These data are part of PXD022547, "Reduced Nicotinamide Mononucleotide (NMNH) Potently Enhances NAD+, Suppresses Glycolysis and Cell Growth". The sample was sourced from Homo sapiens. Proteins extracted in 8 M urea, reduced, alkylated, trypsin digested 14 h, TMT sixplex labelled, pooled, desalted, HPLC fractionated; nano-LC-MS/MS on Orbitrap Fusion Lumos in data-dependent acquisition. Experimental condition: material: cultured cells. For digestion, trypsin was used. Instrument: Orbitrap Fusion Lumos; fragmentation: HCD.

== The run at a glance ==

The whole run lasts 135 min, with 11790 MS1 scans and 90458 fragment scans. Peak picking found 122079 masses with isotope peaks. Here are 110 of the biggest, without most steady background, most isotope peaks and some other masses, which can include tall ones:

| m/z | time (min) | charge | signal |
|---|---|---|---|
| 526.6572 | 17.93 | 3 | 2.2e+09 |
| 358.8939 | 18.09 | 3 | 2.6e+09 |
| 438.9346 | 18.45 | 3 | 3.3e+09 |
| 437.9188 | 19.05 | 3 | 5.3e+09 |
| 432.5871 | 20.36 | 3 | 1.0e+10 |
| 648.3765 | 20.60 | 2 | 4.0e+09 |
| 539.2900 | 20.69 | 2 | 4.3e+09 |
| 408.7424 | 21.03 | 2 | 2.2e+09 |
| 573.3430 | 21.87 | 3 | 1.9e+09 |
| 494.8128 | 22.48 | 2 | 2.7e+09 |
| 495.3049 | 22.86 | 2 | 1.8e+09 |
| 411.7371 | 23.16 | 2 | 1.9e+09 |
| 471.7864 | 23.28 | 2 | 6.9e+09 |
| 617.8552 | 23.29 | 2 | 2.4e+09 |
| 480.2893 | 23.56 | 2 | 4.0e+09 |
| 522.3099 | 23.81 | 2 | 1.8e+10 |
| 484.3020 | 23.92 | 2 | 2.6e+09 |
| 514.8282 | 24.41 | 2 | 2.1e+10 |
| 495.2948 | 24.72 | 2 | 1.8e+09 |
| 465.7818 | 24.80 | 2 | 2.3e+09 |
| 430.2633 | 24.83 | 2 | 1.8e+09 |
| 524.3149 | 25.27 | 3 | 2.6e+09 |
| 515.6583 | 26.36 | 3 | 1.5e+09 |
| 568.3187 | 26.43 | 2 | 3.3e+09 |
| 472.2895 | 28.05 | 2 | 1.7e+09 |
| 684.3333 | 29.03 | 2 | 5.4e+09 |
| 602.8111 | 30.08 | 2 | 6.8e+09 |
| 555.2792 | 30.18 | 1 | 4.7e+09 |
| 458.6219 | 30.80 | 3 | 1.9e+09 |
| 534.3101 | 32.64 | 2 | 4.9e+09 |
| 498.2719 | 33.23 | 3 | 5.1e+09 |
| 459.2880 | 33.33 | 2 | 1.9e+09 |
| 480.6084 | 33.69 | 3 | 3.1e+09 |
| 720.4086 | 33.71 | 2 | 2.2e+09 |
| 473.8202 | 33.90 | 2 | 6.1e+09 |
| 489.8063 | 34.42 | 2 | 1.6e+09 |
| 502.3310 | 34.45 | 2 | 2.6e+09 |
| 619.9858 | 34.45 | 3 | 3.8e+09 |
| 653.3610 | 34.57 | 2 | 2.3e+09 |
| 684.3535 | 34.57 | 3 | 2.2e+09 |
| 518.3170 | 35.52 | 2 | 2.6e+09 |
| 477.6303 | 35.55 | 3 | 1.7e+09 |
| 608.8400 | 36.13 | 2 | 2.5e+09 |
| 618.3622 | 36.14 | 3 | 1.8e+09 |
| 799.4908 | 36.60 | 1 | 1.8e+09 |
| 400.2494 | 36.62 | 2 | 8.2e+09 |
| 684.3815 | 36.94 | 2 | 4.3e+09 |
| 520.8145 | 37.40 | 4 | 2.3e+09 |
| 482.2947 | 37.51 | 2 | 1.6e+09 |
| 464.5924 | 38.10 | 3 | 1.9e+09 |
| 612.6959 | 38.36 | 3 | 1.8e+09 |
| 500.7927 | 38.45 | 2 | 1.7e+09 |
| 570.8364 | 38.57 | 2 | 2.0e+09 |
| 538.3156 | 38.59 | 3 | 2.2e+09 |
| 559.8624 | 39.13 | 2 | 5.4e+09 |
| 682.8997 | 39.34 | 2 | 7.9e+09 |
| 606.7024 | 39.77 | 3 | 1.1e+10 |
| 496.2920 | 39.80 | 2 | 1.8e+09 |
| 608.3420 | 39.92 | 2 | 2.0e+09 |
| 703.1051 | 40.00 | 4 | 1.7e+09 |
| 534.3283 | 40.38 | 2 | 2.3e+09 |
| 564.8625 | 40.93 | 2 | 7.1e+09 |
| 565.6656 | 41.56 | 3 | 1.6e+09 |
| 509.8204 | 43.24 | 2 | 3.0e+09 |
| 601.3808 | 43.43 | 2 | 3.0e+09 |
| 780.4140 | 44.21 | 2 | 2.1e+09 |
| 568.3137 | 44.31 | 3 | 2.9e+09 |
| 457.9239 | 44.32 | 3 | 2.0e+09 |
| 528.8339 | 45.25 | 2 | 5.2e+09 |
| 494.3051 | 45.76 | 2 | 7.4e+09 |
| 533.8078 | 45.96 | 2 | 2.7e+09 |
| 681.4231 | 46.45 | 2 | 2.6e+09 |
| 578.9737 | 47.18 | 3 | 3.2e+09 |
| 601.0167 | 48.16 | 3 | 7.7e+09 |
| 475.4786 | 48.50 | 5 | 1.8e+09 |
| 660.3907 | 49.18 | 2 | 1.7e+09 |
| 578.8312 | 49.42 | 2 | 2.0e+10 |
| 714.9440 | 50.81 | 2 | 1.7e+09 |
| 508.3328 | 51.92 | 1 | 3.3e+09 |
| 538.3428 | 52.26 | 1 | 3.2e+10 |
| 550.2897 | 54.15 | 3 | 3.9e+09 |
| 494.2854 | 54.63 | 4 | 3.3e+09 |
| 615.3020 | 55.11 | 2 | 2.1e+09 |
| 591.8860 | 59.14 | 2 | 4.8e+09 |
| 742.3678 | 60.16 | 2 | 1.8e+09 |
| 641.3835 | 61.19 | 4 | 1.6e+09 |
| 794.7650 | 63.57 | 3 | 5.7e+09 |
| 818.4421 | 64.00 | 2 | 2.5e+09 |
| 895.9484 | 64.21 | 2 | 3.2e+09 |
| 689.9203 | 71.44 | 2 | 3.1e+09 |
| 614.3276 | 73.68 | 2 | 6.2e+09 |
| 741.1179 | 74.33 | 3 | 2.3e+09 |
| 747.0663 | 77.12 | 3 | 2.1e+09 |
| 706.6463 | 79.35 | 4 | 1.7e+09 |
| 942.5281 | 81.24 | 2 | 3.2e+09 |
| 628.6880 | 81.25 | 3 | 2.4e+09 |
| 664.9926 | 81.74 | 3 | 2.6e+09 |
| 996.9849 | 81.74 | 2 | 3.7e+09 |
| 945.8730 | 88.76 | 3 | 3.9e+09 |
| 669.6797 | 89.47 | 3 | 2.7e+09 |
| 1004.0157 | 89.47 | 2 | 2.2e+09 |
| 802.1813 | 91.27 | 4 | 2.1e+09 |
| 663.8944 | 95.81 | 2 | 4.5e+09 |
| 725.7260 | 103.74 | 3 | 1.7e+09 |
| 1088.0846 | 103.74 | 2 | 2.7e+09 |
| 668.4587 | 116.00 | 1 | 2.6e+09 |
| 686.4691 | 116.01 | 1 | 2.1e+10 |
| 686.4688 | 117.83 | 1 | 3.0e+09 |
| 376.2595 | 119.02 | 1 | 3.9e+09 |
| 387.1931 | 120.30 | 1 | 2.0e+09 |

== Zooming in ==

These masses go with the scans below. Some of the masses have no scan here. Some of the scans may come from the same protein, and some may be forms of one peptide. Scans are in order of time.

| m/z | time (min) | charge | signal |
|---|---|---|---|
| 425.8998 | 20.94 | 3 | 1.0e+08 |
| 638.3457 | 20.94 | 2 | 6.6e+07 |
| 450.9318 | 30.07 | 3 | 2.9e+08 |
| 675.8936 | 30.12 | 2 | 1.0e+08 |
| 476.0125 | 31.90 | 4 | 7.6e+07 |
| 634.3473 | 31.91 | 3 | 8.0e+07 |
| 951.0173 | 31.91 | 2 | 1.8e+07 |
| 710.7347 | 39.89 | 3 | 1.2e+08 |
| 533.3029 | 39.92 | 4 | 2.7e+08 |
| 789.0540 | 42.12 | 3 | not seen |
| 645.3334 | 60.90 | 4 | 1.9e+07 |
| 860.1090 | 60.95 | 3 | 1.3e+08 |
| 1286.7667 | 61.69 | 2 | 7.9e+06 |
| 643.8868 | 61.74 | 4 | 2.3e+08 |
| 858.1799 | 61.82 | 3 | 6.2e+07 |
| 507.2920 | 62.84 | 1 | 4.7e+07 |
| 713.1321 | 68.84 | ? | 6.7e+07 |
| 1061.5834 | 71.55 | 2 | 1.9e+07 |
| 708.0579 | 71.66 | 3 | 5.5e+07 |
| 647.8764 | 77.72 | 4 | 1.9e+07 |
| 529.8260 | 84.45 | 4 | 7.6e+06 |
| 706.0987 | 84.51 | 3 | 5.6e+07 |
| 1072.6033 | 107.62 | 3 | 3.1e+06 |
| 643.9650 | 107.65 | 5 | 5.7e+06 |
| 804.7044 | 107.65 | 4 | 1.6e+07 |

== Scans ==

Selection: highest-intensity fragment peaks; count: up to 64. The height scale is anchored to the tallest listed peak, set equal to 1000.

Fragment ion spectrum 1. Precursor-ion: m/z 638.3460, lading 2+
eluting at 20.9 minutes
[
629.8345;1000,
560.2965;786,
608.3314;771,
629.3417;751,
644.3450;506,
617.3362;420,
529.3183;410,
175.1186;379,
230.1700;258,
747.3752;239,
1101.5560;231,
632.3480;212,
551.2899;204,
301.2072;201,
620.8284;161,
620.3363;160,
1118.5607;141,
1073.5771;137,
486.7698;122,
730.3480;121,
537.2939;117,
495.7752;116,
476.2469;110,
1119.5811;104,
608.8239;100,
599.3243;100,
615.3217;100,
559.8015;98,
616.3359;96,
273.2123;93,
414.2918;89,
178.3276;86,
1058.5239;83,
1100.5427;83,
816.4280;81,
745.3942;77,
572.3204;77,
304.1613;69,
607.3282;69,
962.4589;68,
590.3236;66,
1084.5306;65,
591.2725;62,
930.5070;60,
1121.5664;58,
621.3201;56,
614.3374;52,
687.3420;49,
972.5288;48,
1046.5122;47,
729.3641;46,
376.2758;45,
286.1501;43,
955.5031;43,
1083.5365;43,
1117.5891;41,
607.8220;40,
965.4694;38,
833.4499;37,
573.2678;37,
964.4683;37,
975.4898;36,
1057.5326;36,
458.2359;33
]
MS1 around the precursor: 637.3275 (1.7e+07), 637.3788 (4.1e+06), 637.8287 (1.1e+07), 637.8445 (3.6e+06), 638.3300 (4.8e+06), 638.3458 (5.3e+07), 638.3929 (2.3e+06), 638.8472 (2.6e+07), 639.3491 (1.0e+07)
Possible peptides:
* [TMT6plex]-ALDDTARER (prob. 99%)
Fragment ions: {"175.1186": "y1", "230.1700": "cleaved tag", "273.2123": "a1", "286.1501": "y2-H2O", "301.2072": "b1", "304.1613": "y2", "414.2918": "b2", "458.2359": "TARE internal", "486.7698": "b7²⁺", "529.3183": "b3", "551.2899": "b8²⁺", "614.3374": "y5-H2O", "615.3217": "y5-NH3", "629.3417": "parent-H2O²⁺", "629.8345": "parent-NH3²⁺", "632.3480": "y5", "644.3450": "b4", "729.3641": "y6-H2O", "730.3480": "y6-NH3", "745.3942": "b5", "747.3752": "y6", "816.4280": "b6", "955.5031": "b7-NH3", "972.5288": "b7", "975.4898": "y8"}

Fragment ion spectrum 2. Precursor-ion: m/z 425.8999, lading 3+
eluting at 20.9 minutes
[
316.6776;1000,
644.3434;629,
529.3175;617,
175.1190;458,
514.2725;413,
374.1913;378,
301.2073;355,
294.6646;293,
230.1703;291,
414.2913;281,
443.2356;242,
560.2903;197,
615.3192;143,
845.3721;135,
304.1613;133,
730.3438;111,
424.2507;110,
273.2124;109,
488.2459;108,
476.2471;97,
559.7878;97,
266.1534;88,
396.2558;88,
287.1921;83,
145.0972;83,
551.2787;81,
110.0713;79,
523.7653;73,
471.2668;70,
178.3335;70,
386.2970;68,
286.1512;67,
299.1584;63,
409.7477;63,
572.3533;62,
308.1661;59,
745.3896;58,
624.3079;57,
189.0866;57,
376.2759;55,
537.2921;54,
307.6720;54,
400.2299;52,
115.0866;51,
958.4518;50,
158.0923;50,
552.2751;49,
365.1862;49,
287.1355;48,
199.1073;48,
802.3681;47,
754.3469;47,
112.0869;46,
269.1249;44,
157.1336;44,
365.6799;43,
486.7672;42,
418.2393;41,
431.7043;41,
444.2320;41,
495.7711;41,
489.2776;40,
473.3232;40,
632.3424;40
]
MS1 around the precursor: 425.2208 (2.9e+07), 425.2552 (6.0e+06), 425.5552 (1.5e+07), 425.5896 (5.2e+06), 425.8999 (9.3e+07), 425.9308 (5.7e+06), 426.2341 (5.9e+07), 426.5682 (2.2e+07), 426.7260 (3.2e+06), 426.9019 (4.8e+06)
The same neutral mass as scan 1, at another charge and at about the same time. The peaks in common include scan 1's b2, b3, b4, b5, b7²⁺, y1, y2 and y5.
Possible peptides:
* [TMT6plex]-ALDDTARER (prob. 99%)
Fragment ions: {"112.0869": "imm(R-NH3)", "158.0923": "y1-NH3", "175.1190": "y1", "230.1703": "cleaved tag", "266.1534": "y4²⁺", "273.2124": "a1", "286.1512": "y2-H2O", "287.1355": "y2-NH3", "301.2073": "b1", "304.1613": "y2", "307.6720": "y5-H2O²⁺", "308.1661": "y5-NH3²⁺", "316.6776": "y5²⁺", "365.1862": "y6-H2O²⁺", "365.6799": "y6-NH3²⁺", "374.1913": "y6²⁺", "386.2970": "a2", "414.2913": "b2", "431.7043": "y7²⁺", "443.2356": "y3-NH3", "486.7672": "b7²⁺", "488.2459": "y8²⁺", "514.2725": "y4-NH3", "529.3175": "b3", "615.3192": "y5-NH3", "632.3424": "y5", "644.3434": "b4", "730.3438": "y6-NH3", "745.3896": "b5", "845.3721": "y7-NH3", "958.4518": "y8-NH3"}

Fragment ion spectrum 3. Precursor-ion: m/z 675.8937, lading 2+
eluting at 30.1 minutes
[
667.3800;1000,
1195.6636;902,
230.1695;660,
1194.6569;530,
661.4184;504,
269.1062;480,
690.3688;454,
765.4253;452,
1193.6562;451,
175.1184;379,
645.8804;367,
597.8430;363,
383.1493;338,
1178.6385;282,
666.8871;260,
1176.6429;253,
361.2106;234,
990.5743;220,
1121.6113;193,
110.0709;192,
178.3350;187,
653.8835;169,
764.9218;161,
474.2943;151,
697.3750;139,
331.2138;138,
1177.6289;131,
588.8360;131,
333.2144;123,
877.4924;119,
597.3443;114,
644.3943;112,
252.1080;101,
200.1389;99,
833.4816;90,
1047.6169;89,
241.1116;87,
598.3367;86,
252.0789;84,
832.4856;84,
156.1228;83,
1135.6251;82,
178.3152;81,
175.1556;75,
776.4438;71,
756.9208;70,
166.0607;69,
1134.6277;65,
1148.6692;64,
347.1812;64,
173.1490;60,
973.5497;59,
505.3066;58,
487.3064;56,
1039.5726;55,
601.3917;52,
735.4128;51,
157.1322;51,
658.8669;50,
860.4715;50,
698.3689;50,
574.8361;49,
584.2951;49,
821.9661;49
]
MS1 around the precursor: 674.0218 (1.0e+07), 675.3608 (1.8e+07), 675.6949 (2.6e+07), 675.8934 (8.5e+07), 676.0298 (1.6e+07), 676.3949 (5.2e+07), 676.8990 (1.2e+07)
Possible peptides:
* [TMT6plex]-MLTDK[TMT6plex]ER (prob. 99%)
Fragment ions: {"175.1184": "y1", "230.1695": "cleaved tag", "333.2144": "a1", "361.2106": "b1", "474.2943": "b2", "588.8360": "b6²⁺", "644.3943": "y3-NH3", "661.4184": "y3", "666.8871": "parent-H2O²⁺", "667.3800": "parent-NH3²⁺", "690.3688": "b4", "776.4438": "y4", "860.4715": "y5-NH3", "877.4924": "y5", "973.5497": "y6-NH3", "990.5743": "y6", "1047.6169": "b5"}

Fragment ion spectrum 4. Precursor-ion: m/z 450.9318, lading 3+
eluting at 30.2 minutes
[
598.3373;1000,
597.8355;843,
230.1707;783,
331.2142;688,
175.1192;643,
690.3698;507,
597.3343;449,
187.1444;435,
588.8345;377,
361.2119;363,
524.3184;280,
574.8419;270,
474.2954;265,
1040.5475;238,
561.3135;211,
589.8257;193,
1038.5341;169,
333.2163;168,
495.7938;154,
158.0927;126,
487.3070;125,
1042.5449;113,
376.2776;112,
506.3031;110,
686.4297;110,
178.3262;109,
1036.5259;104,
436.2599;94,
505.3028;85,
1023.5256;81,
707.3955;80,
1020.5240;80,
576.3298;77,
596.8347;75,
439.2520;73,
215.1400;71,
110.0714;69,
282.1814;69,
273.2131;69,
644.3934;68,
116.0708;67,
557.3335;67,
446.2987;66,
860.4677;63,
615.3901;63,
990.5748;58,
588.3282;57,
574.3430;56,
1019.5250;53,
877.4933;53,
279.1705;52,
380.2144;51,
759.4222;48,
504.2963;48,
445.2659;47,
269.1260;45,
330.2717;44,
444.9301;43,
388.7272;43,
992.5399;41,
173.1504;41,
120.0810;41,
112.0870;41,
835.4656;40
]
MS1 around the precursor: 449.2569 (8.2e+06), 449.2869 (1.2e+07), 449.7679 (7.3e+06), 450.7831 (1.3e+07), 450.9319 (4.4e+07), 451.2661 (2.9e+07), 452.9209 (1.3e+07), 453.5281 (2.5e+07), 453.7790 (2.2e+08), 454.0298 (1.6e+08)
Same neutral mass as scan 3, in a different charge state and at about the same time. Recurring here: that scan's b1, b2, b4, b6²⁺, y1, y5 and y6.
Possible peptides:
* [TMT6plex]-MLTDK[TMT6plex]ER (prob. 99%)
Fragment ions: {"112.0870": "imm(R-NH3)", "158.0927": "y1-NH3", "175.1192": "y1", "230.1707": "cleaved tag", "331.2142": "y3²⁺", "333.2163": "a1", "361.2119": "b1", "380.2144": "y4-NH3²⁺", "388.7272": "y4²⁺", "439.2520": "y5²⁺", "444.9301": "parent-H2O³⁺", "445.2659": "parent-H2O³⁺ M+1", "446.2987": "a2", "474.2954": "b2", "495.7938": "y6²⁺", "524.3184": "b5²⁺", "557.3335": "b3-H2O", "574.3430": "TDK[TMT6plex] internal", "588.8345": "b6²⁺", "644.3934": "y3-NH3", "690.3698": "b4", "759.4222": "y4-NH3", "860.4677": "y5-NH3", "877.4933": "y5", "990.5748": "y6"}

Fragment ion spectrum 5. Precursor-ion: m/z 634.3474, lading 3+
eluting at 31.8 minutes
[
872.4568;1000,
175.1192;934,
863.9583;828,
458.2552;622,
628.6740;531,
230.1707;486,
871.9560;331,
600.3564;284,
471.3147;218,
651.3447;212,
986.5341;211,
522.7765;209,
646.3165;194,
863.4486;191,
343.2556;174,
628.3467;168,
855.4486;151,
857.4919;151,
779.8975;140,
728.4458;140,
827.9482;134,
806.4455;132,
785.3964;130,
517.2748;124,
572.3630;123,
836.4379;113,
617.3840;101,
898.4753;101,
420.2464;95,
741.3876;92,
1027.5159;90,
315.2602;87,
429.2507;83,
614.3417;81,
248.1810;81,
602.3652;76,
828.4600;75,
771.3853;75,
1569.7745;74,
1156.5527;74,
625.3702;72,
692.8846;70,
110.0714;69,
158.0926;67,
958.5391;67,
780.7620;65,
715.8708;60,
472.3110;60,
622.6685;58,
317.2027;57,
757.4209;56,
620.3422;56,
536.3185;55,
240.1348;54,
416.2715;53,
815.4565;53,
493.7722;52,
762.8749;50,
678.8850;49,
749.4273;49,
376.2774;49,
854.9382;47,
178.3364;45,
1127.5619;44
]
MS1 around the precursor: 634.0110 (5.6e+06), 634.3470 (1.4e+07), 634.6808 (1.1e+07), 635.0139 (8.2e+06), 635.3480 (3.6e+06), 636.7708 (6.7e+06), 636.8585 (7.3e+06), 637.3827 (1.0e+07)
Possible peptides:
* LQEK[TMT6plex]EELRELNDR (prob. 99%)
Fragment ions: {"158.0926": "y1-NH3", "175.1192": "y1", "230.1707": "cleaved tag", "420.2464": "b5-H2O²⁺", "429.2507": "b5²⁺", "458.2552": "y7²⁺", "493.7722": "b6²⁺", "517.2748": "y4", "522.7765": "y8²⁺", "628.3467": "parent-H2O³⁺", "628.6740": "parent-NH3³⁺", "646.3165": "y5", "692.8846": "b9²⁺", "728.4458": "b4", "749.4273": "b10²⁺", "757.4209": "y10-NH3²⁺", "785.3964": "y6-NH3", "806.4455": "b11²⁺", "855.4486": "b12-NH3²⁺", "857.4919": "b5", "863.9583": "b12²⁺", "898.4753": "y7-NH3", "958.5391": "a6", "986.5341": "b6", "1027.5159": "y8-NH3", "1156.5527": "y9-NH3"}

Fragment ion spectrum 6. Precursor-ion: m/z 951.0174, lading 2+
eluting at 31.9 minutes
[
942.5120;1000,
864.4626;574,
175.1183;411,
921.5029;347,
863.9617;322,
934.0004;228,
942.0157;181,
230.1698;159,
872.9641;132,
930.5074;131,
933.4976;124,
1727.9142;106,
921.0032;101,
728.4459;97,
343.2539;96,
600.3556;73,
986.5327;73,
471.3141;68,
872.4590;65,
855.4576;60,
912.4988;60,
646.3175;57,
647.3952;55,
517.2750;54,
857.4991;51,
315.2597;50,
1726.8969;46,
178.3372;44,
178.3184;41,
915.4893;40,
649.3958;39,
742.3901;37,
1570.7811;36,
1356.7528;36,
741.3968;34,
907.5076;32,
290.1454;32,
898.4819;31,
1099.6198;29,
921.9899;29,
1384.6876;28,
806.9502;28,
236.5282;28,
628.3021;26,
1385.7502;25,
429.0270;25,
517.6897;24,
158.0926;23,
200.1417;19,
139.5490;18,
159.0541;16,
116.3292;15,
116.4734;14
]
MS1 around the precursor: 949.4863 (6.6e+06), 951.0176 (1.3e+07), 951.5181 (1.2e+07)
Same neutral mass as scan 5, at another charge and at about the same time. Shared peaks include that scan's b4, b5, b6, b12²⁺, y1, y4 and y5.
Possible peptides:
* LQEK[TMT6plex]EELRELNDR (prob. 99%)
Fragment ions: {"158.0926": "y1-NH3", "175.1183": "y1", "230.1698": "cleaved tag", "290.1454": "y2", "517.2750": "y4", "628.3021": "y5-H2O", "646.3175": "y5", "728.4459": "b4", "855.4576": "b12-NH3²⁺", "857.4991": "b5", "863.9617": "b12²⁺", "864.4626": "b12²⁺ M+1", "898.4819": "y7-NH3", "915.4893": "y7", "942.0157": "parent-H2O²⁺", "942.5120": "parent-NH3²⁺", "986.5327": "b6", "1099.6198": "b7", "1726.8969": "b12"}

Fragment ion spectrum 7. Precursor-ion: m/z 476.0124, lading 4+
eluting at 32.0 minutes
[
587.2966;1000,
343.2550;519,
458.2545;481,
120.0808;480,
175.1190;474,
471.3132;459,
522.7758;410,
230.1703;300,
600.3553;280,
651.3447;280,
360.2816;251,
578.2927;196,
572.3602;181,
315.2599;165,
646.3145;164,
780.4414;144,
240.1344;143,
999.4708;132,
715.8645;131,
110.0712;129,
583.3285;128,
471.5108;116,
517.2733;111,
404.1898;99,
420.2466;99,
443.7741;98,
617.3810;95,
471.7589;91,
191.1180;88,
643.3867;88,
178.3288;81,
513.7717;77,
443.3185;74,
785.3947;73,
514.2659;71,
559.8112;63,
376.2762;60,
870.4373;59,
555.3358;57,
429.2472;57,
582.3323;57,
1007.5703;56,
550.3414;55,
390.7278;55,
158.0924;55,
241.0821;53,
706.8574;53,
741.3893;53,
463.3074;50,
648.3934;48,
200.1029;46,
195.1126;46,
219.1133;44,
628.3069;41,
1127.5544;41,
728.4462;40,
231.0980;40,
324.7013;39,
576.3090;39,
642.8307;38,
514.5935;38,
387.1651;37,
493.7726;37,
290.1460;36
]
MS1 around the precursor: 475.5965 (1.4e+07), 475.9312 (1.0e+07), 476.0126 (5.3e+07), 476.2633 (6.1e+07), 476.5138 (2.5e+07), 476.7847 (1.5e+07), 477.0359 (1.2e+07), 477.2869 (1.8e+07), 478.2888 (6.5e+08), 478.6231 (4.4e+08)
The same neutral mass as scan 5, in a different charge state and at about the same time. Shared peaks include that scan's b4, b5²⁺, b6²⁺, y1, y4, y5, y7²⁺ and y8²⁺.
Possible peptides:
* LQEK[TMT6plex]EELRELNDR (prob. 99%)
Fragment ions: {"158.0924": "y1-NH3", "175.1190": "y1", "230.1703": "cleaved tag", "290.1460": "y2", "387.1651": "y3-NH3", "404.1898": "y3", "420.2466": "b5-H2O²⁺", "429.2472": "b5²⁺", "458.2545": "y7²⁺", "471.5108": "parent-H2O⁴⁺", "471.7589": "parent-NH3⁴⁺", "493.7726": "b6²⁺", "513.7717": "y8-H2O²⁺", "514.2659": "y8-NH3²⁺", "517.2733": "y4", "522.7758": "y8²⁺", "576.3090": "b12³⁺", "578.2927": "y9-H2O²⁺", "587.2966": "y9²⁺", "628.3069": "y5-H2O", "646.3145": "y5", "728.4462": "b4", "785.3947": "y6-NH3"}

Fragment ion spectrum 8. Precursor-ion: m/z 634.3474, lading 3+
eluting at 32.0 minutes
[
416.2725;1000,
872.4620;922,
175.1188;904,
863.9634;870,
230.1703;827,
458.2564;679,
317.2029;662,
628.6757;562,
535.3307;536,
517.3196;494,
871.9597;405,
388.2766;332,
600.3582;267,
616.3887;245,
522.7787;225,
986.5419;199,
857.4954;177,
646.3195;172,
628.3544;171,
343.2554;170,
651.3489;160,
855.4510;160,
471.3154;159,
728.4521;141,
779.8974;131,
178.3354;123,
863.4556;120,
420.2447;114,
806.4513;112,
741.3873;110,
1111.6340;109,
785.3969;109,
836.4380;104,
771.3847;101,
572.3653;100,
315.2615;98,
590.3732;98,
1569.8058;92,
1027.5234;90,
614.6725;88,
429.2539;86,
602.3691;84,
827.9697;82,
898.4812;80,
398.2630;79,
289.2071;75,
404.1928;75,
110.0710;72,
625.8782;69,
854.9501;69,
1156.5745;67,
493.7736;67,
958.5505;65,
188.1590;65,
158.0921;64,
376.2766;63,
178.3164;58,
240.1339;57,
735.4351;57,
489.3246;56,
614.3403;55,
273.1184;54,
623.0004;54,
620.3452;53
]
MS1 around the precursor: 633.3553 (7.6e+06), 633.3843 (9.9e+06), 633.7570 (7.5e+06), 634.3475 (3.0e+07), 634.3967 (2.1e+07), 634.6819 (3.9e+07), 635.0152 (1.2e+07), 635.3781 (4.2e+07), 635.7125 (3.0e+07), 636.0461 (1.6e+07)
The same precursor as scan 5 and at about the same time. Recurring here: that scan's b6, b6²⁺, b11²⁺, b12²⁺, y1, y5, y7²⁺ and y8²⁺.
Possible peptides:
* LQEK[TMT6plex]EELRELNDR (prob. 99%)
Fragment ions: {"158.0921": "y1-NH3", "175.1188": "y1", "230.1703": "cleaved tag", "273.1184": "y2-NH3", "404.1928": "y3", "420.2447": "b5-H2O²⁺", "429.2539": "b5²⁺", "458.2564": "y7²⁺", "493.7736": "b6²⁺", "522.7787": "y8²⁺", "628.6757": "parent-NH3³⁺", "646.3195": "y5", "728.4521": "b4", "785.3969": "y6-NH3", "806.4513": "b11²⁺", "854.9501": "b12-H2O²⁺", "855.4510": "b12-NH3²⁺", "857.4954": "b5", "863.9634": "b12²⁺", "898.4812": "y7-NH3", "958.5505": "a6", "986.5419": "b6", "1027.5234": "y8-NH3", "1156.5745": "y9-NH3"}

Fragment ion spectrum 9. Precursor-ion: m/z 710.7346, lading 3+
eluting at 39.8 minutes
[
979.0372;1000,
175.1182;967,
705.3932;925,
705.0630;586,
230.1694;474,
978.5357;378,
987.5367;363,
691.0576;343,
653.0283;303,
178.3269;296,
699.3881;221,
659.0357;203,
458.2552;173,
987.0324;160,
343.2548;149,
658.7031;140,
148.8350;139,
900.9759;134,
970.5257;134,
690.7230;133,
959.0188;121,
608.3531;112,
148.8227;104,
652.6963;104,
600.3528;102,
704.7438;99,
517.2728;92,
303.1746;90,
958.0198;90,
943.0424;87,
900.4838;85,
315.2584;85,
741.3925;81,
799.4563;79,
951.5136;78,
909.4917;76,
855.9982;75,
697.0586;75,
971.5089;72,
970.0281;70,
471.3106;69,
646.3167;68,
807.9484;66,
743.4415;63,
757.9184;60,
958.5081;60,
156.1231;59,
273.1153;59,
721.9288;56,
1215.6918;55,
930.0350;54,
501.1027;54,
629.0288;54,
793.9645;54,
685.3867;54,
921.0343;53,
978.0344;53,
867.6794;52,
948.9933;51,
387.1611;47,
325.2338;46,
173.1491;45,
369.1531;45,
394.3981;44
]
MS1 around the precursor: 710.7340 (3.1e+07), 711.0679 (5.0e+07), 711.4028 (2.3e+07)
Against scan 7, the neutral mass is about 229.16 Da heavier. Recurring here: that scan's y1, y4, y5 and y7²⁺. Shifted by that mass, divided by the ion's charge: scan 7's b6²⁺ to 608.3531.
Possible peptides:
* [TMT6plex]-LQEK[TMT6plex]EELRELNDR (prob. 99%)
Fragment ions: {"175.1182": "y1", "230.1694": "cleaved tag", "273.1153": "y2-NH3", "315.2584": "a1", "343.2548": "b1", "387.1611": "y3-NH3", "458.2552": "y7²⁺", "471.3106": "b2", "517.2728": "y4", "600.3528": "b3", "608.3531": "b6²⁺", "646.3167": "y5", "704.7438": "parent-H2O³⁺", "705.0630": "parent-NH3³⁺", "705.3932": "parent-NH3³⁺ M+1", "921.0343": "b11²⁺", "970.0281": "b12-NH3²⁺", "970.5257": "b12-NH3²⁺ M+1", "978.5357": "b12²⁺", "1215.6918": "b6"}

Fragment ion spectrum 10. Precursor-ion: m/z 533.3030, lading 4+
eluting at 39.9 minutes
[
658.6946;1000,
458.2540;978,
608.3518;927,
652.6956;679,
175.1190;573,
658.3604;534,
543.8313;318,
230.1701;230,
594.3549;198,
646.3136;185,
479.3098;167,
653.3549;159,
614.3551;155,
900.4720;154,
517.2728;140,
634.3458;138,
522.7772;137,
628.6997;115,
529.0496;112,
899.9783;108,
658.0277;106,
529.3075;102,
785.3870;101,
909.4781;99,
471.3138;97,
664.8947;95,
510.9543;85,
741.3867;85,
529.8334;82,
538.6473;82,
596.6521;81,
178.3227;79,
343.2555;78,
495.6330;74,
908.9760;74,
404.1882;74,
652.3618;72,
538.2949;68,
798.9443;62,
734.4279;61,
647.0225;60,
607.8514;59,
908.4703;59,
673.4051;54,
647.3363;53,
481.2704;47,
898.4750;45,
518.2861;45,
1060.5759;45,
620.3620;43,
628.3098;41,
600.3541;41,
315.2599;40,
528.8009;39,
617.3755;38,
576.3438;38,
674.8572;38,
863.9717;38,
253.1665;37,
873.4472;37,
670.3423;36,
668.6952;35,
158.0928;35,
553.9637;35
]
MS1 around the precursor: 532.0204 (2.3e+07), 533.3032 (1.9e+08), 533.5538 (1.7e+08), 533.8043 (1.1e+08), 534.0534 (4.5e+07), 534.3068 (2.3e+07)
Same neutral mass as scan 9, at another charge and at about the same time. Recurring here: that scan's b1, b2, b3, b6²⁺, y1, y4, y5 and y7²⁺.
Possible peptides:
* [TMT6plex]-LQEK[TMT6plex]EELRELNDR (prob. 99%)
Fragment ions: {"158.0928": "y1-NH3", "175.1190": "y1", "230.1701": "cleaved tag", "315.2599": "a1", "343.2555": "b1", "404.1882": "y3", "458.2540": "y7²⁺", "471.3138": "b2", "479.3098": "b4²⁺", "495.6330": "b8³⁺", "510.9543": "y10³⁺", "517.2728": "y4", "522.7772": "y8²⁺", "528.8009": "parent-H2O⁴⁺", "529.0496": "parent-NH3⁴⁺", "538.6473": "b9³⁺", "543.8313": "b5²⁺", "553.9637": "y11³⁺", "576.3438": "b10³⁺", "596.6521": "y12³⁺", "600.3541": "b3", "608.3518": "b6²⁺", "614.3551": "b11³⁺", "628.3098": "y5-H2O", "646.3136": "y5", "652.6956": "b12³⁺", "664.8947": "b7²⁺", "734.4279": "b8-NH3²⁺", "785.3870": "y6-NH3", "898.4750": "y7-NH3"}

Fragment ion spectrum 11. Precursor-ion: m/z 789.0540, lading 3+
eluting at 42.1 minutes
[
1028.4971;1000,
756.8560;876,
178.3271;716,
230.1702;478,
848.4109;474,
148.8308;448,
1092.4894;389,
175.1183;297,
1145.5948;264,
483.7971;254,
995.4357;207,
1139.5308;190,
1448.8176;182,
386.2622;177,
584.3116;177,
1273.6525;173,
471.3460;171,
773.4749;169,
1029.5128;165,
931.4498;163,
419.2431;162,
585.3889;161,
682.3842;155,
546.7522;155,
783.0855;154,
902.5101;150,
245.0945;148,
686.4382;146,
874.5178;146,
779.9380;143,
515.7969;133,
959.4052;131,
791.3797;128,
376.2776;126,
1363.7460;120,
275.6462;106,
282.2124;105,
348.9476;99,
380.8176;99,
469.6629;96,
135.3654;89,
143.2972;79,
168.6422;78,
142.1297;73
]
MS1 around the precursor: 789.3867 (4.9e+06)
Possible peptides:
* LK[TMT6plex]NTSEQDQPM[Oxidation]GGWEMIR (prob. 99%)
Fragment ions: {"175.1183": "y1", "230.1702": "cleaved tag", "419.2431": "y3", "471.3460": "b2", "546.7522": "y9²⁺", "585.3889": "b3", "686.4382": "b4", "773.4749": "b5", "791.3797": "y6", "848.4109": "y7", "874.5178": "a6", "902.5101": "b6", "995.4357": "y8", "1028.4971": "y9-CH4SO", "1092.4894": "y9", "1145.5948": "b8", "1273.6525": "b9"}

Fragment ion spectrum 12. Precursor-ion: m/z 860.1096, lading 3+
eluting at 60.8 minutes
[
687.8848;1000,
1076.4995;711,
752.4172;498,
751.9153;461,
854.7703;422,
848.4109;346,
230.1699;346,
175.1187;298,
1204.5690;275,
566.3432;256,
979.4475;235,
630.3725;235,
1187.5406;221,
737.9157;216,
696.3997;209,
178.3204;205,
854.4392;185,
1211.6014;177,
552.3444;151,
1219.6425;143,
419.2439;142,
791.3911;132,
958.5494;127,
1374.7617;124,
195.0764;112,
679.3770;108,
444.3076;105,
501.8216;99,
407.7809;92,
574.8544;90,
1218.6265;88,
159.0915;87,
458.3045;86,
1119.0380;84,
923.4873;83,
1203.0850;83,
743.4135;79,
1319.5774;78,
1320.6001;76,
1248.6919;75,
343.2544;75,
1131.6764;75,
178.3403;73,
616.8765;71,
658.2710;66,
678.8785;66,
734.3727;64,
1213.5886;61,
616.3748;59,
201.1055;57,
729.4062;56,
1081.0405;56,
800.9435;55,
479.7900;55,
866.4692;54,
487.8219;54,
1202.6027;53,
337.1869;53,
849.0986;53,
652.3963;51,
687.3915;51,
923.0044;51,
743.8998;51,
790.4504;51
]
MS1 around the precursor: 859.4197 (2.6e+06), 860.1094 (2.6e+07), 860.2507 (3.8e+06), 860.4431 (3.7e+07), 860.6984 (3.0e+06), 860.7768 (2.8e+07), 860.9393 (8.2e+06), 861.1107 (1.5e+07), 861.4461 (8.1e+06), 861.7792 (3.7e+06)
Compared with scan 11, this peptide measures about 213.17 Da heavier. Shared peaks include scan 11's y1, y3, y6 and y7.
Possible peptides:
* [TMT6plex]-LK[TMT6plex]NTSEQDQPMGGWEMIR (prob. 99%)
Fragment ions: {"159.0915": "imm(W)", "175.1187": "y1", "230.1699": "cleaved tag", "343.2544": "b1", "407.7809": "b3²⁺", "419.2439": "y3", "458.3045": "b4²⁺", "501.8216": "b5²⁺", "566.3432": "b6²⁺", "630.3725": "b7²⁺", "678.8785": "b8-H2O²⁺", "679.3770": "b8-NH3²⁺", "687.8848": "b8²⁺", "734.3727": "y5", "751.9153": "b9²⁺", "752.4172": "b9²⁺ M+1", "791.3911": "y6", "848.4109": "y7", "854.4392": "parent-NH3³⁺", "854.7703": "parent-NH3³⁺ M+1", "979.4475": "y8", "1076.4995": "y9", "1131.6764": "b6", "1187.5406": "y10-NH3", "1202.6027": "b17²⁺", "1204.5690": "y10", "1319.5774": "y11", "1374.7617": "b8"}

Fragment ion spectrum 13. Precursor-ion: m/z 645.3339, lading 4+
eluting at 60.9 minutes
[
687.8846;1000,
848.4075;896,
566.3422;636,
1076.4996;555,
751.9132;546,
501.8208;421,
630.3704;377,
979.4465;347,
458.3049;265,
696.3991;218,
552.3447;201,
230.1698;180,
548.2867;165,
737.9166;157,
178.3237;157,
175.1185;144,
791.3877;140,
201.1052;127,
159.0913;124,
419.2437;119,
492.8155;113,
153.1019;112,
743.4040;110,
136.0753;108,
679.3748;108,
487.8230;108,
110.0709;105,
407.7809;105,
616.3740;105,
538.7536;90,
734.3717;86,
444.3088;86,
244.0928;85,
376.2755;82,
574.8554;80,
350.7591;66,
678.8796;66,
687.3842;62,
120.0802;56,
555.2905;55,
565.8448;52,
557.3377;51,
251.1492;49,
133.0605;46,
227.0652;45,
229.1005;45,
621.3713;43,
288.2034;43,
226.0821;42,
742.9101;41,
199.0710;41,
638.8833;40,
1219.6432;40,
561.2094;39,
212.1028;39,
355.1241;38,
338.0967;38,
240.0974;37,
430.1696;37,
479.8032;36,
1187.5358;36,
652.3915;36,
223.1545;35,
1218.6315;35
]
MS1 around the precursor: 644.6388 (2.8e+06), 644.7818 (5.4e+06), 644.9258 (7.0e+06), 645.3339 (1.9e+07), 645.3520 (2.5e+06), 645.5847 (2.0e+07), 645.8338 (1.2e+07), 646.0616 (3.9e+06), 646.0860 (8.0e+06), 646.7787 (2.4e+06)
The same neutral mass as scan 12, at another charge and at about the same time. Shared peaks include scan 12's b9²⁺, y1, y3, y5, y6, y7, y8 and y9.
Possible peptides:
* [TMT6plex]-LK[TMT6plex]NTSEQDQPMGGWEMIR (prob. 99%)
Fragment ions: {"159.0913": "imm(W)", "175.1185": "y1", "201.1052": "PM-CO internal", "229.1005": "PM internal", "230.1698": "cleaved tag", "244.0928": "QD internal", "288.2034": "y2", "350.7591": "b2²⁺", "407.7809": "b3²⁺", "419.2437": "y3", "430.1696": "GGWE internal", "458.3049": "b4²⁺", "492.8155": "b5-H2O²⁺", "501.8208": "b5²⁺", "538.7536": "y9²⁺", "548.2867": "y4", "557.3377": "b6-H2O²⁺", "566.3422": "b6²⁺", "621.3713": "b7-H2O²⁺", "630.3704": "b7²⁺", "678.8796": "b8-H2O²⁺", "679.3748": "b8-NH3²⁺", "687.8846": "b8²⁺", "734.3717": "y5", "742.9101": "b9-H2O²⁺", "743.4040": "b9-NH3²⁺", "751.9132": "b9²⁺", "791.3877": "y6", "848.4075": "y7", "979.4465": "y8", "1076.4996": "y9", "1187.5358": "y10-NH3"}

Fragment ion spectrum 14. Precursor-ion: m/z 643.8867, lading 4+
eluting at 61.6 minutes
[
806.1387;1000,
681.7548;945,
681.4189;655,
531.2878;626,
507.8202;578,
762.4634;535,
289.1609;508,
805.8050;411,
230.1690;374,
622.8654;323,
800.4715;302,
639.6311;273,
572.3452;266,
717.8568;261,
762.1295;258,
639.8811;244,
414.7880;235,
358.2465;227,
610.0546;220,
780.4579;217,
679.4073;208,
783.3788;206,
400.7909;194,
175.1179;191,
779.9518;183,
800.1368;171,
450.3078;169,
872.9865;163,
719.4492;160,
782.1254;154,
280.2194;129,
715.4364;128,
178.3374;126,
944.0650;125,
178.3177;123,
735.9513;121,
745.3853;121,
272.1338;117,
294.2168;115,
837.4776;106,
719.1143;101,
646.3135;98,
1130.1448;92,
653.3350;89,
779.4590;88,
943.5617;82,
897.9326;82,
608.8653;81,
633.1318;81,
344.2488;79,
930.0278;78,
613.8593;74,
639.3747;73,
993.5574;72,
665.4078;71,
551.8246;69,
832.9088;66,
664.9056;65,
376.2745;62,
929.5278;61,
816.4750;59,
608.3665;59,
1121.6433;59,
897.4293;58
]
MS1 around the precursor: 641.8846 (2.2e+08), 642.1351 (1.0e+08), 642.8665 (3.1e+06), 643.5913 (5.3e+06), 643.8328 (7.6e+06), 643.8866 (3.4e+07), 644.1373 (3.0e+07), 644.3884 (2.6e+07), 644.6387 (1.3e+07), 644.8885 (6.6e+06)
Possible peptides:
* [TMT6plex]-K[TMT6plex]QLADETLLK[TMT6plex]VDLENR (prob. 99%)
Fragment ions: {"175.1179": "y1", "230.1690": "cleaved tag", "272.1338": "y2-NH3", "289.1609": "y2", "294.2168": "b1²⁺", "358.2465": "b2²⁺", "414.7880": "b3²⁺", "450.3078": "b4²⁺", "507.8202": "b5²⁺", "531.2878": "y4", "551.8246": "y7²⁺", "572.3452": "b6²⁺", "608.3665": "y8²⁺", "608.8653": "y8²⁺ M+1", "610.0546": "b10³⁺", "613.8593": "b7-H2O²⁺", "622.8654": "b7²⁺", "639.6311": "parent-NH3⁴⁺", "639.8811": "parent-NH3⁴⁺ M+1", "646.3135": "y5", "664.9056": "y9²⁺", "665.4078": "y9²⁺ M+1", "679.4073": "b8²⁺", "681.4189": "b12³⁺", "681.7548": "b12³⁺ M+1", "715.4364": "y10²⁺", "719.1143": "b13³⁺", "719.4492": "b13³⁺ M+1", "735.9513": "b9²⁺", "745.3853": "y6", "762.1295": "b14³⁺", "762.4634": "b14³⁺ M+1", "779.9518": "y11²⁺", "780.4579": "y11²⁺ M+1", "800.1368": "b15³⁺", "800.4715": "b15³⁺ M+1", "872.9865": "y13²⁺", "929.5278": "y14²⁺", "930.0278": "y14²⁺ M+1", "993.5574": "y15²⁺"}

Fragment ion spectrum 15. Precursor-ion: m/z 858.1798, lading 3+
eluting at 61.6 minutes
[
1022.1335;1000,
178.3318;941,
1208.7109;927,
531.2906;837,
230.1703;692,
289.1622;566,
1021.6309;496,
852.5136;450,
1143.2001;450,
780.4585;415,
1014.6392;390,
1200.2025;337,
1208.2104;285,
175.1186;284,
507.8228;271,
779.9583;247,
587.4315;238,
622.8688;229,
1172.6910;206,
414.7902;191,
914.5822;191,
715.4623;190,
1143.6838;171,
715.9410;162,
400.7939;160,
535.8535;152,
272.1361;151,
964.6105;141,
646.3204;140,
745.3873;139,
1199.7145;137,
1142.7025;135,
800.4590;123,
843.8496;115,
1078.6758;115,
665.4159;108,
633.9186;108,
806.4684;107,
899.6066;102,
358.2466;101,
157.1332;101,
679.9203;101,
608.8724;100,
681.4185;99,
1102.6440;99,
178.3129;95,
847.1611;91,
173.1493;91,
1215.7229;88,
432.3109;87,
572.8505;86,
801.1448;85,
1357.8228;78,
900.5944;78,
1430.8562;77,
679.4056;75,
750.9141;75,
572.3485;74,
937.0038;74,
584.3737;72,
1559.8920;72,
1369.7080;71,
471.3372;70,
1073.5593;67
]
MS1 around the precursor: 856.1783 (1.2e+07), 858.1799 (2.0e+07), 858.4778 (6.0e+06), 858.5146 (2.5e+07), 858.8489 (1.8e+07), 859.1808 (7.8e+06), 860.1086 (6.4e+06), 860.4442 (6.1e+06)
Same neutral mass as scan 14, in a different charge state and at about the same time. The peaks in common include that scan's b7²⁺, b8²⁺, y1, y2, y4, y5, y6 and y11²⁺.
Possible peptides:
* [TMT6plex]-K[TMT6plex]QLADETLLK[TMT6plex]VDLENR (prob. 99%)
Fragment ions: {"175.1186": "y1", "230.1703": "cleaved tag", "272.1361": "y2-NH3", "289.1622": "y2", "358.2466": "b2²⁺", "414.7902": "b3²⁺", "507.8228": "b5²⁺", "531.2906": "y4", "572.3485": "b6²⁺", "572.8505": "b6²⁺ M+1", "587.4315": "b1", "622.8688": "b7²⁺", "646.3204": "y5", "679.4056": "b8²⁺", "745.3873": "y6", "779.9583": "y11²⁺", "780.4585": "y11²⁺ M+1", "852.5136": "parent-NH3³⁺", "899.6066": "b4", "914.5822": "b10²⁺", "1014.6392": "b5", "1021.6309": "b12²⁺", "1022.1335": "b12²⁺ M+1", "1102.6440": "y7", "1142.7025": "b14²⁺", "1143.6838": "b6", "1199.7145": "b15²⁺", "1215.7229": "y8", "1357.8228": "b8"}

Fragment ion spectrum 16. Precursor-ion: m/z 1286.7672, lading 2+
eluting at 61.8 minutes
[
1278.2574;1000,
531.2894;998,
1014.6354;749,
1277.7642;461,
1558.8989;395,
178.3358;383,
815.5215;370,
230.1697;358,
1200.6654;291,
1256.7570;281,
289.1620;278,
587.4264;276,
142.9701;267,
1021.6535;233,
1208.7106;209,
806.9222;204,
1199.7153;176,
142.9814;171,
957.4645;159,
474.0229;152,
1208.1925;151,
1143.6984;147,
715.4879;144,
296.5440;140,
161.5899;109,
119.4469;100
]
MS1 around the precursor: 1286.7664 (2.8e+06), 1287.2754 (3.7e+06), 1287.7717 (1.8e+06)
The same neutral mass as scan 15, at another charge and at about the same time. Shared peaks include scan 15's b1, b5, b15²⁺, y2 and y4.
Possible peptides:
* [TMT6plex]-K[TMT6plex]QLADETLLK[TMT6plex]VDLENR (prob. 90%)
Fragment ions: {"230.1697": "cleaved tag", "289.1620": "y2", "531.2894": "y4", "587.4264": "b1", "715.4879": "b2", "1014.6354": "b5", "1199.7153": "b15²⁺", "1277.7642": "parent-H2O²⁺", "1278.2574": "parent-NH3²⁺", "1558.8989": "y11"}

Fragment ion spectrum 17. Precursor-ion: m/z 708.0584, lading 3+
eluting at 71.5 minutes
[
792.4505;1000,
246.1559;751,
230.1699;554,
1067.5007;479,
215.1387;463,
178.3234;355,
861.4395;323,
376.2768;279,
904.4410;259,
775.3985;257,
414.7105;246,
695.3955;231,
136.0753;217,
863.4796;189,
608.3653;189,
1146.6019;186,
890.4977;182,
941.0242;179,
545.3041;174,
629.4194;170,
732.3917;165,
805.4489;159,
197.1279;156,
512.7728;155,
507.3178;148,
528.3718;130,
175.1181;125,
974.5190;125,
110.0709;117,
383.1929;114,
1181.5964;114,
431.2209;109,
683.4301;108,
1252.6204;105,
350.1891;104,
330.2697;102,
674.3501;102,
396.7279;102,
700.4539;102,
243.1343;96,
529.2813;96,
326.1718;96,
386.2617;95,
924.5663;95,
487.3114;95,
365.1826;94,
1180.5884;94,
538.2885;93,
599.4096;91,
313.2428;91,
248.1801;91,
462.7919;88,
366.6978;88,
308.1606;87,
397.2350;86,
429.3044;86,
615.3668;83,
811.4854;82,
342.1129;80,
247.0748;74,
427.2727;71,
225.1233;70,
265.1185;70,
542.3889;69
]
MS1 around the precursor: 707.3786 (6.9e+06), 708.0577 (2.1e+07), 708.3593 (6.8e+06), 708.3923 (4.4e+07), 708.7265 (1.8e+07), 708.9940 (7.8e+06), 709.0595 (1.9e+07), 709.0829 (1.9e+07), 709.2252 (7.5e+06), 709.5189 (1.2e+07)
Possible peptides:
* ELTGLK[TMT6plex]ALYETELADAR (prob. 99%)
Fragment ions: {"136.0753": "imm(Y)", "175.1181": "y1", "215.1387": "a2", "225.1233": "b2-H2O", "230.1699": "cleaved tag", "243.1343": "b2", "246.1559": "y2", "326.1718": "b3-H2O", "383.1929": "b4-H2O", "427.2727": "b6-H2O²⁺", "462.7919": "b7-H2O²⁺", "528.3718": "GLK[TMT6plex] internal", "542.3889": "LK[TMT6plex]A internal", "545.3041": "y5", "599.4096": "GLK[TMT6plex]A internal", "629.4194": "TGLK[TMT6plex] internal", "674.3501": "y6", "775.3985": "y7", "904.4410": "y8", "924.5663": "b7-H2O", "974.5190": "b16²⁺", "1067.5007": "y9", "1180.5884": "y10", "1181.5964": "y10 M+1"}

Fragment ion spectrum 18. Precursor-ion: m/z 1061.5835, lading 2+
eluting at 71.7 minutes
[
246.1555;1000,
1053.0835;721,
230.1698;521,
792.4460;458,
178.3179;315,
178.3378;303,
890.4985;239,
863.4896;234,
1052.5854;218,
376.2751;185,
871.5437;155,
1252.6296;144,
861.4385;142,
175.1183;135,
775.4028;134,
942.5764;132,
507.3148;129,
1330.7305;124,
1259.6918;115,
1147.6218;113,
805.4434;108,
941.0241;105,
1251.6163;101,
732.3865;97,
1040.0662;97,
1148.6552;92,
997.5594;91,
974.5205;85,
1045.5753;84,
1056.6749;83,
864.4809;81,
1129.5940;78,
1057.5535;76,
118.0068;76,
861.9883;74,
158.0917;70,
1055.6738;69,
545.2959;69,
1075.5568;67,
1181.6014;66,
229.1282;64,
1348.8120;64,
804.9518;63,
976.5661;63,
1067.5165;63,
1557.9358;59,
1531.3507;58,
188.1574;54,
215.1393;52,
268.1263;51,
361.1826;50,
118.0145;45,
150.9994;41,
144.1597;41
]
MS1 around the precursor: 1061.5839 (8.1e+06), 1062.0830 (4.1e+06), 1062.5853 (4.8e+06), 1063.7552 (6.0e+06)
The same neutral mass as scan 17, at another charge and at about the same time. Shared peaks include scan 17's b16²⁺, y1, y2, y5, y7 and y9.
Possible peptides:
* ELTGLK[TMT6plex]ALYETELADAR (prob. 99%)
Fragment ions: {"158.0917": "y1-NH3", "175.1183": "y1", "215.1393": "a2", "229.1282": "y2-NH3", "230.1698": "cleaved tag", "246.1555": "y2", "361.1826": "y3", "545.2959": "y5", "775.4028": "y7", "804.9518": "y12²⁺", "871.5437": "b6", "942.5764": "b7", "974.5205": "b16²⁺", "1052.5854": "parent-H2O²⁺", "1053.0835": "parent-NH3²⁺", "1055.6738": "b8", "1056.6749": "b8 M+1", "1067.5165": "y9", "1251.6163": "y11", "1252.6296": "y11 M+1", "1330.7305": "b10-NH3"}

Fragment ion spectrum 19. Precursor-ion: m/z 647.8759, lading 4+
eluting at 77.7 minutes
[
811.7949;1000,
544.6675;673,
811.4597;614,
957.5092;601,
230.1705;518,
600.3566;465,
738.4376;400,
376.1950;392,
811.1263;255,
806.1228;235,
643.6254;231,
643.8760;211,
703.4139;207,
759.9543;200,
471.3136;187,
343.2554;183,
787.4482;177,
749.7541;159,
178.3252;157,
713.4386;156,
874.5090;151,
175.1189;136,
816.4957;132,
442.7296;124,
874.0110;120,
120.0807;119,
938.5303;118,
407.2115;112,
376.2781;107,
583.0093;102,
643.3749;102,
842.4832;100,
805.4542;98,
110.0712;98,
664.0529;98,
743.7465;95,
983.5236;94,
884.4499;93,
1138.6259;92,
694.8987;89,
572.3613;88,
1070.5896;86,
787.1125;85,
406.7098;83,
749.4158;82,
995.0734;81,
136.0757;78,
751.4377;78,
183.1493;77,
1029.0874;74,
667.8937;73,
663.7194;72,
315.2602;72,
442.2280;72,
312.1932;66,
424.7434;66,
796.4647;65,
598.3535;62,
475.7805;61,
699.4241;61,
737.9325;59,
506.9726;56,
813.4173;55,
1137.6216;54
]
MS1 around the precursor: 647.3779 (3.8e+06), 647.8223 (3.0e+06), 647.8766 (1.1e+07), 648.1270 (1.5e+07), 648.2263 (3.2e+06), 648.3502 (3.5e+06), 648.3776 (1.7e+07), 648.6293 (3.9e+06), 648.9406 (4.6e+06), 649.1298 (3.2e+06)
Possible peptides:
* [TMT6plex]-IQELEDLLAK[TMT6plex]EK[TMT6plex]DNSR (prob. 99%)
Fragment ions: {"175.1189": "y1", "230.1705": "cleaved tag", "315.2602": "a1", "343.2554": "b1", "376.1950": "y3", "424.7434": "y5²⁺", "471.3136": "b2", "506.9726": "y9³⁺", "544.6675": "y10³⁺", "572.3613": "a3", "583.0093": "y11³⁺", "600.3566": "b3", "643.3749": "parent-H2O⁴⁺", "643.6254": "parent-NH3⁴⁺", "643.8760": "parent-NH3⁴⁺ M+1", "663.7194": "y13³⁺", "664.0529": "y13³⁺ M+1", "667.8937": "y7²⁺", "694.8987": "y8-NH3²⁺", "703.4139": "y8²⁺", "713.4386": "b4", "738.4376": "b13³⁺", "749.4158": "y15³⁺", "749.7541": "y15³⁺ M+1", "751.4377": "y9-NH3²⁺", "759.9543": "y9²⁺", "816.4957": "y10²⁺", "842.4832": "b5", "874.0110": "y11²⁺", "874.5090": "y11²⁺ M+1", "938.5303": "y12²⁺", "957.5092": "b6", "995.0734": "y13²⁺", "1070.5896": "b7"}

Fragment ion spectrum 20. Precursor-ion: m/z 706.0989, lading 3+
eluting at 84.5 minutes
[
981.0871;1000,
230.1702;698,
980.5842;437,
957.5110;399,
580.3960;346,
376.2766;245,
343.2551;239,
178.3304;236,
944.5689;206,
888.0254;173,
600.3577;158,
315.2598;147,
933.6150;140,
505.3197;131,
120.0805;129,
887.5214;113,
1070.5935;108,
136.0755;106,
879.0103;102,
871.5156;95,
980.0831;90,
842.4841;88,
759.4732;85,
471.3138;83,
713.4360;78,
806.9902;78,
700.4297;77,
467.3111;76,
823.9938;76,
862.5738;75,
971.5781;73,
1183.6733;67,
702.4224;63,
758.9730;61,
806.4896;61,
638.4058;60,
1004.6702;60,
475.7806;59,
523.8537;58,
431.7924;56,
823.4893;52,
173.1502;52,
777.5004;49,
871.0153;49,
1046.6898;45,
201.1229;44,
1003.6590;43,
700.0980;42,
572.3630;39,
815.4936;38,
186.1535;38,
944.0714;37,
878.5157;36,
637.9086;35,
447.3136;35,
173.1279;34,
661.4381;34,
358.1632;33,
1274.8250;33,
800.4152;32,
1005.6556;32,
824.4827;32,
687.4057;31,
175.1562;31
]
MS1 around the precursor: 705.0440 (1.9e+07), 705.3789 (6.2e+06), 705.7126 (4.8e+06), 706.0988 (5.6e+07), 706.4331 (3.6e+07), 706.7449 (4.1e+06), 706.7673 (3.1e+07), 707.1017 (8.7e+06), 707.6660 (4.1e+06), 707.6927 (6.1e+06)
Compared with scan 19, this peptide measures about 472.20 Da lighter. The peaks in common include that scan's b1, b2, b3, b4, b5, b6 and b7. Moved by the same mass, divided by the ion's charge: that scan's y7²⁺ to 431.7924 (y3²⁺ here), y8²⁺ to 467.3111 (y4²⁺ here), y9²⁺ to 523.8537 (y5²⁺ here), y10²⁺ to 580.3960 (y6²⁺ here), y11²⁺ to 637.9086 (y7²⁺ here).
Possible peptides:
* [TMT6plex]-IQELEDLLAK[TMT6plex]EK[TMT6plex] (prob. 99%)
Fragment ions: {"230.1702": "cleaved tag", "315.2598": "a1", "343.2551": "b1", "358.1632": "LED internal", "376.2766": "y1", "431.7924": "y3²⁺", "467.3111": "y4²⁺", "471.3138": "b2", "505.3197": "y2", "523.8537": "y5²⁺", "572.3630": "a3", "580.3960": "y6²⁺", "600.3577": "b3", "637.9086": "y7²⁺", "700.0980": "parent-H2O³⁺", "700.4297": "parent-NH3³⁺", "713.4360": "b4", "758.9730": "y9²⁺", "759.4732": "y9²⁺ M+1", "806.4896": "b10²⁺", "806.9902": "b10²⁺ M+1", "823.4893": "y10²⁺", "823.9938": "y10²⁺ M+1", "842.4841": "b5", "862.5738": "y3", "871.0153": "b11²⁺", "871.5156": "b11²⁺ M+1", "878.5157": "y11-H2O²⁺", "879.0103": "y11-NH3²⁺", "887.5214": "y11²⁺", "888.0254": "y11²⁺ M+1", "933.6150": "y4", "957.5110": "b6", "1046.6898": "y5", "1070.5935": "b7", "1183.6733": "b8"}

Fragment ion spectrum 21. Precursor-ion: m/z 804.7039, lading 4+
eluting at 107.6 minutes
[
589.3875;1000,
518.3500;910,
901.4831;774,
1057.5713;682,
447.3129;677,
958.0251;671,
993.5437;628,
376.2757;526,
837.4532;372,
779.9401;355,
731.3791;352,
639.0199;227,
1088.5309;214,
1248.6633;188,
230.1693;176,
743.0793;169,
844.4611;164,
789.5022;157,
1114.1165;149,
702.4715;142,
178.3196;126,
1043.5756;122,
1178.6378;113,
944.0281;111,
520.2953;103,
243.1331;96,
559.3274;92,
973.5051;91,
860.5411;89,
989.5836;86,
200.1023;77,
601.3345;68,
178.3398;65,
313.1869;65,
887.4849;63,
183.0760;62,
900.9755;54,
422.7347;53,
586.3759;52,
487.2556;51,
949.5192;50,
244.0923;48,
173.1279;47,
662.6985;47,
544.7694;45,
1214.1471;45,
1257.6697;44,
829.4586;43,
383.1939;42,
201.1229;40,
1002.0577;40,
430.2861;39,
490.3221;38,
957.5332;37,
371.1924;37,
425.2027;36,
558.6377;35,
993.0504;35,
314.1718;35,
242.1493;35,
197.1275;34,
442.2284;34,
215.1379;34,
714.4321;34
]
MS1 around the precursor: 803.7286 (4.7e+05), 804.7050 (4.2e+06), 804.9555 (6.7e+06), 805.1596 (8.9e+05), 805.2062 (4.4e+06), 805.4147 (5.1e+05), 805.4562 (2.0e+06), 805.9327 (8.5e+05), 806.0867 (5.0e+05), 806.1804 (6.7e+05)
Possible peptides:
* [TMT6plex]-SLEGDLEDLK[TMT6plex]DQIAQLEASLAAAK[TMT6plex] (prob. 99%)
Fragment ions: {"173.1279": "SL-CO internal", "200.1023": "AQ internal", "201.1229": "SL internal", "215.1379": "LE-CO internal", "230.1693": "cleaved tag", "242.1493": "QI internal", "243.1331": "LE internal", "244.0923": "DQ internal", "313.1869": "QIA internal", "314.1718": "LEA internal", "371.1924": "QLE internal", "376.2757": "y1", "430.2861": "b2", "442.2284": "AQLE internal", "447.3129": "y2", "518.3500": "y3", "559.3274": "b3", "586.3759": "DLK[TMT6plex] internal", "589.3875": "y4", "702.4715": "y5", "714.4321": "LK[TMT6plex]DQ internal", "731.3791": "b5", "779.9401": "b10²⁺", "789.5022": "y6", "837.4532": "b11²⁺", "844.4611": "b6", "860.5411": "y7", "901.4831": "b12²⁺", "949.5192": "b13-NH3²⁺", "958.0251": "b13²⁺", "973.5051": "b7", "989.5836": "y8", "993.5437": "b14²⁺", "1057.5713": "b15²⁺", "1088.5309": "b8", "1114.1165": "b16²⁺", "1178.6378": "b17²⁺", "1214.1471": "b18²⁺", "1248.6633": "b19-H2O²⁺", "1257.6697": "b19²⁺"}

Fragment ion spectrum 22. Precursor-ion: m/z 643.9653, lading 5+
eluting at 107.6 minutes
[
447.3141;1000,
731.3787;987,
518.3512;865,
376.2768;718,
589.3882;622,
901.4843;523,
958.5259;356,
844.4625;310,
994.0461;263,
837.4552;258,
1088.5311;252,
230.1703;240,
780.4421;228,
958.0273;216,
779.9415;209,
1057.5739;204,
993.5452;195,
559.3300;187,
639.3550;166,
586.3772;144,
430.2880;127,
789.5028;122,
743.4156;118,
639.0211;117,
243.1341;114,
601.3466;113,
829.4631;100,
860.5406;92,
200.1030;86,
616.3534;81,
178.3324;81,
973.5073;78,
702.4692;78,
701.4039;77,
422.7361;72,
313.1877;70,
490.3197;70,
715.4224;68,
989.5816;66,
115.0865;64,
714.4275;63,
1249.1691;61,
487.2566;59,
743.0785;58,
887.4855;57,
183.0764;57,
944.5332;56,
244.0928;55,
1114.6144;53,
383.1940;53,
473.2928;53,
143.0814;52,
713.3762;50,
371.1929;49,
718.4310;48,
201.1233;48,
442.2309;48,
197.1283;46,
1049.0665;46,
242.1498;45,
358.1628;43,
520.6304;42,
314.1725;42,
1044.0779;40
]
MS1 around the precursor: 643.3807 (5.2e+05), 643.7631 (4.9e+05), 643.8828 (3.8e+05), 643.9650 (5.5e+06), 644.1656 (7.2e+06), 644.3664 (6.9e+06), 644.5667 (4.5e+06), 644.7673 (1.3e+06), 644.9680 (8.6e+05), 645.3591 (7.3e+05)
Same neutral mass as scan 21, at another charge and at about the same time. Recurring here: scan 21's y1, y2, y3, y4, y5, y6, y7 and y8.
Possible peptides:
* [TMT6plex]-SLEGDLEDLK[TMT6plex]DQIAQLEASLAAAK[TMT6plex] (prob. 99%)
Fragment ions: {"115.0865": "AA-CO internal", "143.0814": "AA internal", "200.1030": "AQ internal", "201.1233": "SL internal", "230.1703": "cleaved tag", "242.1498": "QI internal", "243.1341": "LE internal", "244.0928": "DQ internal", "313.1877": "QIA internal", "314.1725": "LEA internal", "358.1628": "DLE internal", "371.1929": "QLE internal", "376.2768": "y1", "430.2880": "b2", "442.2309": "AQLE internal", "447.3141": "y2", "473.2928": "K[TMT6plex]D internal", "518.3512": "y3", "559.3300": "b3", "586.3772": "DLK[TMT6plex] internal", "589.3882": "y4", "616.3534": "b4", "701.4039": "DLK[TMT6plex]D internal", "702.4692": "y5", "715.4224": "EDLK[TMT6plex] internal", "731.3787": "b5", "779.9415": "b10²⁺", "780.4421": "b10²⁺ M+1", "789.5028": "y6", "837.4552": "b11²⁺", "844.4625": "b6", "860.5406": "y7", "901.4843": "b12²⁺", "958.0273": "b13²⁺", "958.5259": "b13²⁺ M+1", "973.5073": "b7", "989.5816": "y8", "993.5452": "b14²⁺", "994.0461": "b14²⁺ M+1", "1049.0665": "b15-NH3²⁺", "1057.5739": "b15²⁺", "1088.5311": "b8", "1249.1691": "b19-NH3²⁺"}

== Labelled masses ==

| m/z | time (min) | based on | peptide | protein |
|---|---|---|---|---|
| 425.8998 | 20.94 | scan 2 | [TMT6plex]-ALDDTARER | LMNB1 |
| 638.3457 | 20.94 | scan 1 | [TMT6plex]-ALDDTARER | LMNB1 |
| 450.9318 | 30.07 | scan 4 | [TMT6plex]-MLTDK[TMT6plex]ER | LMNB1 |
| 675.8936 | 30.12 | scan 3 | [TMT6plex]-MLTDK[TMT6plex]ER | LMNB1 |
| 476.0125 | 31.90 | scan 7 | LQEK[TMT6plex]EELRELNDR | LMNB1 (or a close relative) |
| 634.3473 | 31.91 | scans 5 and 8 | LQEK[TMT6plex]EELRELNDR | LMNB1 (or a close relative) |
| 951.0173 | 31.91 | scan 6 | LQEK[TMT6plex]EELRELNDR | LMNB1 (or a close relative) |
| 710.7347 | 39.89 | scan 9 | [TMT6plex]-LQEK[TMT6plex]EELRELNDR | LMNB1 (or a close relative) |
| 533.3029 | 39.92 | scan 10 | [TMT6plex]-LQEK[TMT6plex]EELRELNDR | LMNB1 (or a close relative) |
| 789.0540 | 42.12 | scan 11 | LK[TMT6plex]NTSEQDQPM[Oxidation]GGWEMIR | LMNB1 |
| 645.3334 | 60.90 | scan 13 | [TMT6plex]-LK[TMT6plex]NTSEQDQPMGGWEMIR | LMNB1 |
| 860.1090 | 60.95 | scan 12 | [TMT6plex]-LK[TMT6plex]NTSEQDQPMGGWEMIR | LMNB1 |
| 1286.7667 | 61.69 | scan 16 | [TMT6plex]-K[TMT6plex]QLADETLLK[TMT6plex]VDLENR | LMNB1 |
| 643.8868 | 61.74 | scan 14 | [TMT6plex]-K[TMT6plex]QLADETLLK[TMT6plex]VDLENR | LMNB1 |
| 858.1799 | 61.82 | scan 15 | [TMT6plex]-K[TMT6plex]QLADETLLK[TMT6plex]VDLENR | LMNB1 |
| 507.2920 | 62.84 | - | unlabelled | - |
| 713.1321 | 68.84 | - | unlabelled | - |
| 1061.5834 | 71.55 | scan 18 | ELTGLK[TMT6plex]ALYETELADAR | LMNB1 |
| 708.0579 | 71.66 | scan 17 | ELTGLK[TMT6plex]ALYETELADAR | LMNB1 |
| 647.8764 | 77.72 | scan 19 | [TMT6plex]-IQELEDLLAK[TMT6plex]EK[TMT6plex]DNSR | LMNB1 |
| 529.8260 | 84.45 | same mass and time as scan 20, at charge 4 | [TMT6plex]-IQELEDLLAK[TMT6plex]EK[TMT6plex] | LMNB1 |
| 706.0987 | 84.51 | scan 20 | [TMT6plex]-IQELEDLLAK[TMT6plex]EK[TMT6plex] | LMNB1 |
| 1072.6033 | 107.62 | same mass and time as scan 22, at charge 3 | [TMT6plex]-SLEGDLEDLK[TMT6plex]DQIAQLEASLAAAK[TMT6plex] | LMNB1 |
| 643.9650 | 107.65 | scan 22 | [TMT6plex]-SLEGDLEDLK[TMT6plex]DQIAQLEASLAAAK[TMT6plex] | LMNB1 |
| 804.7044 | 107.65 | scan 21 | [TMT6plex]-SLEGDLEDLK[TMT6plex]DQIAQLEASLAAAK[TMT6plex] | LMNB1 |

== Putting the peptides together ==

- Scans 1, 2, 3, 4, 5, 6, 7, 8, 9, 10, 11, 12, 13, 14, 15, 16, 17, 18, 19, 20, 21 and 22: 9 peptides of Lamin-B1 (LMNB1, P20700). These scans cover residues 30-42, 74-90, 92-100, 158-197, 321-336, 338-344 and 456-473 of its 586 residues. 1 of the peptides could also come from a close relative.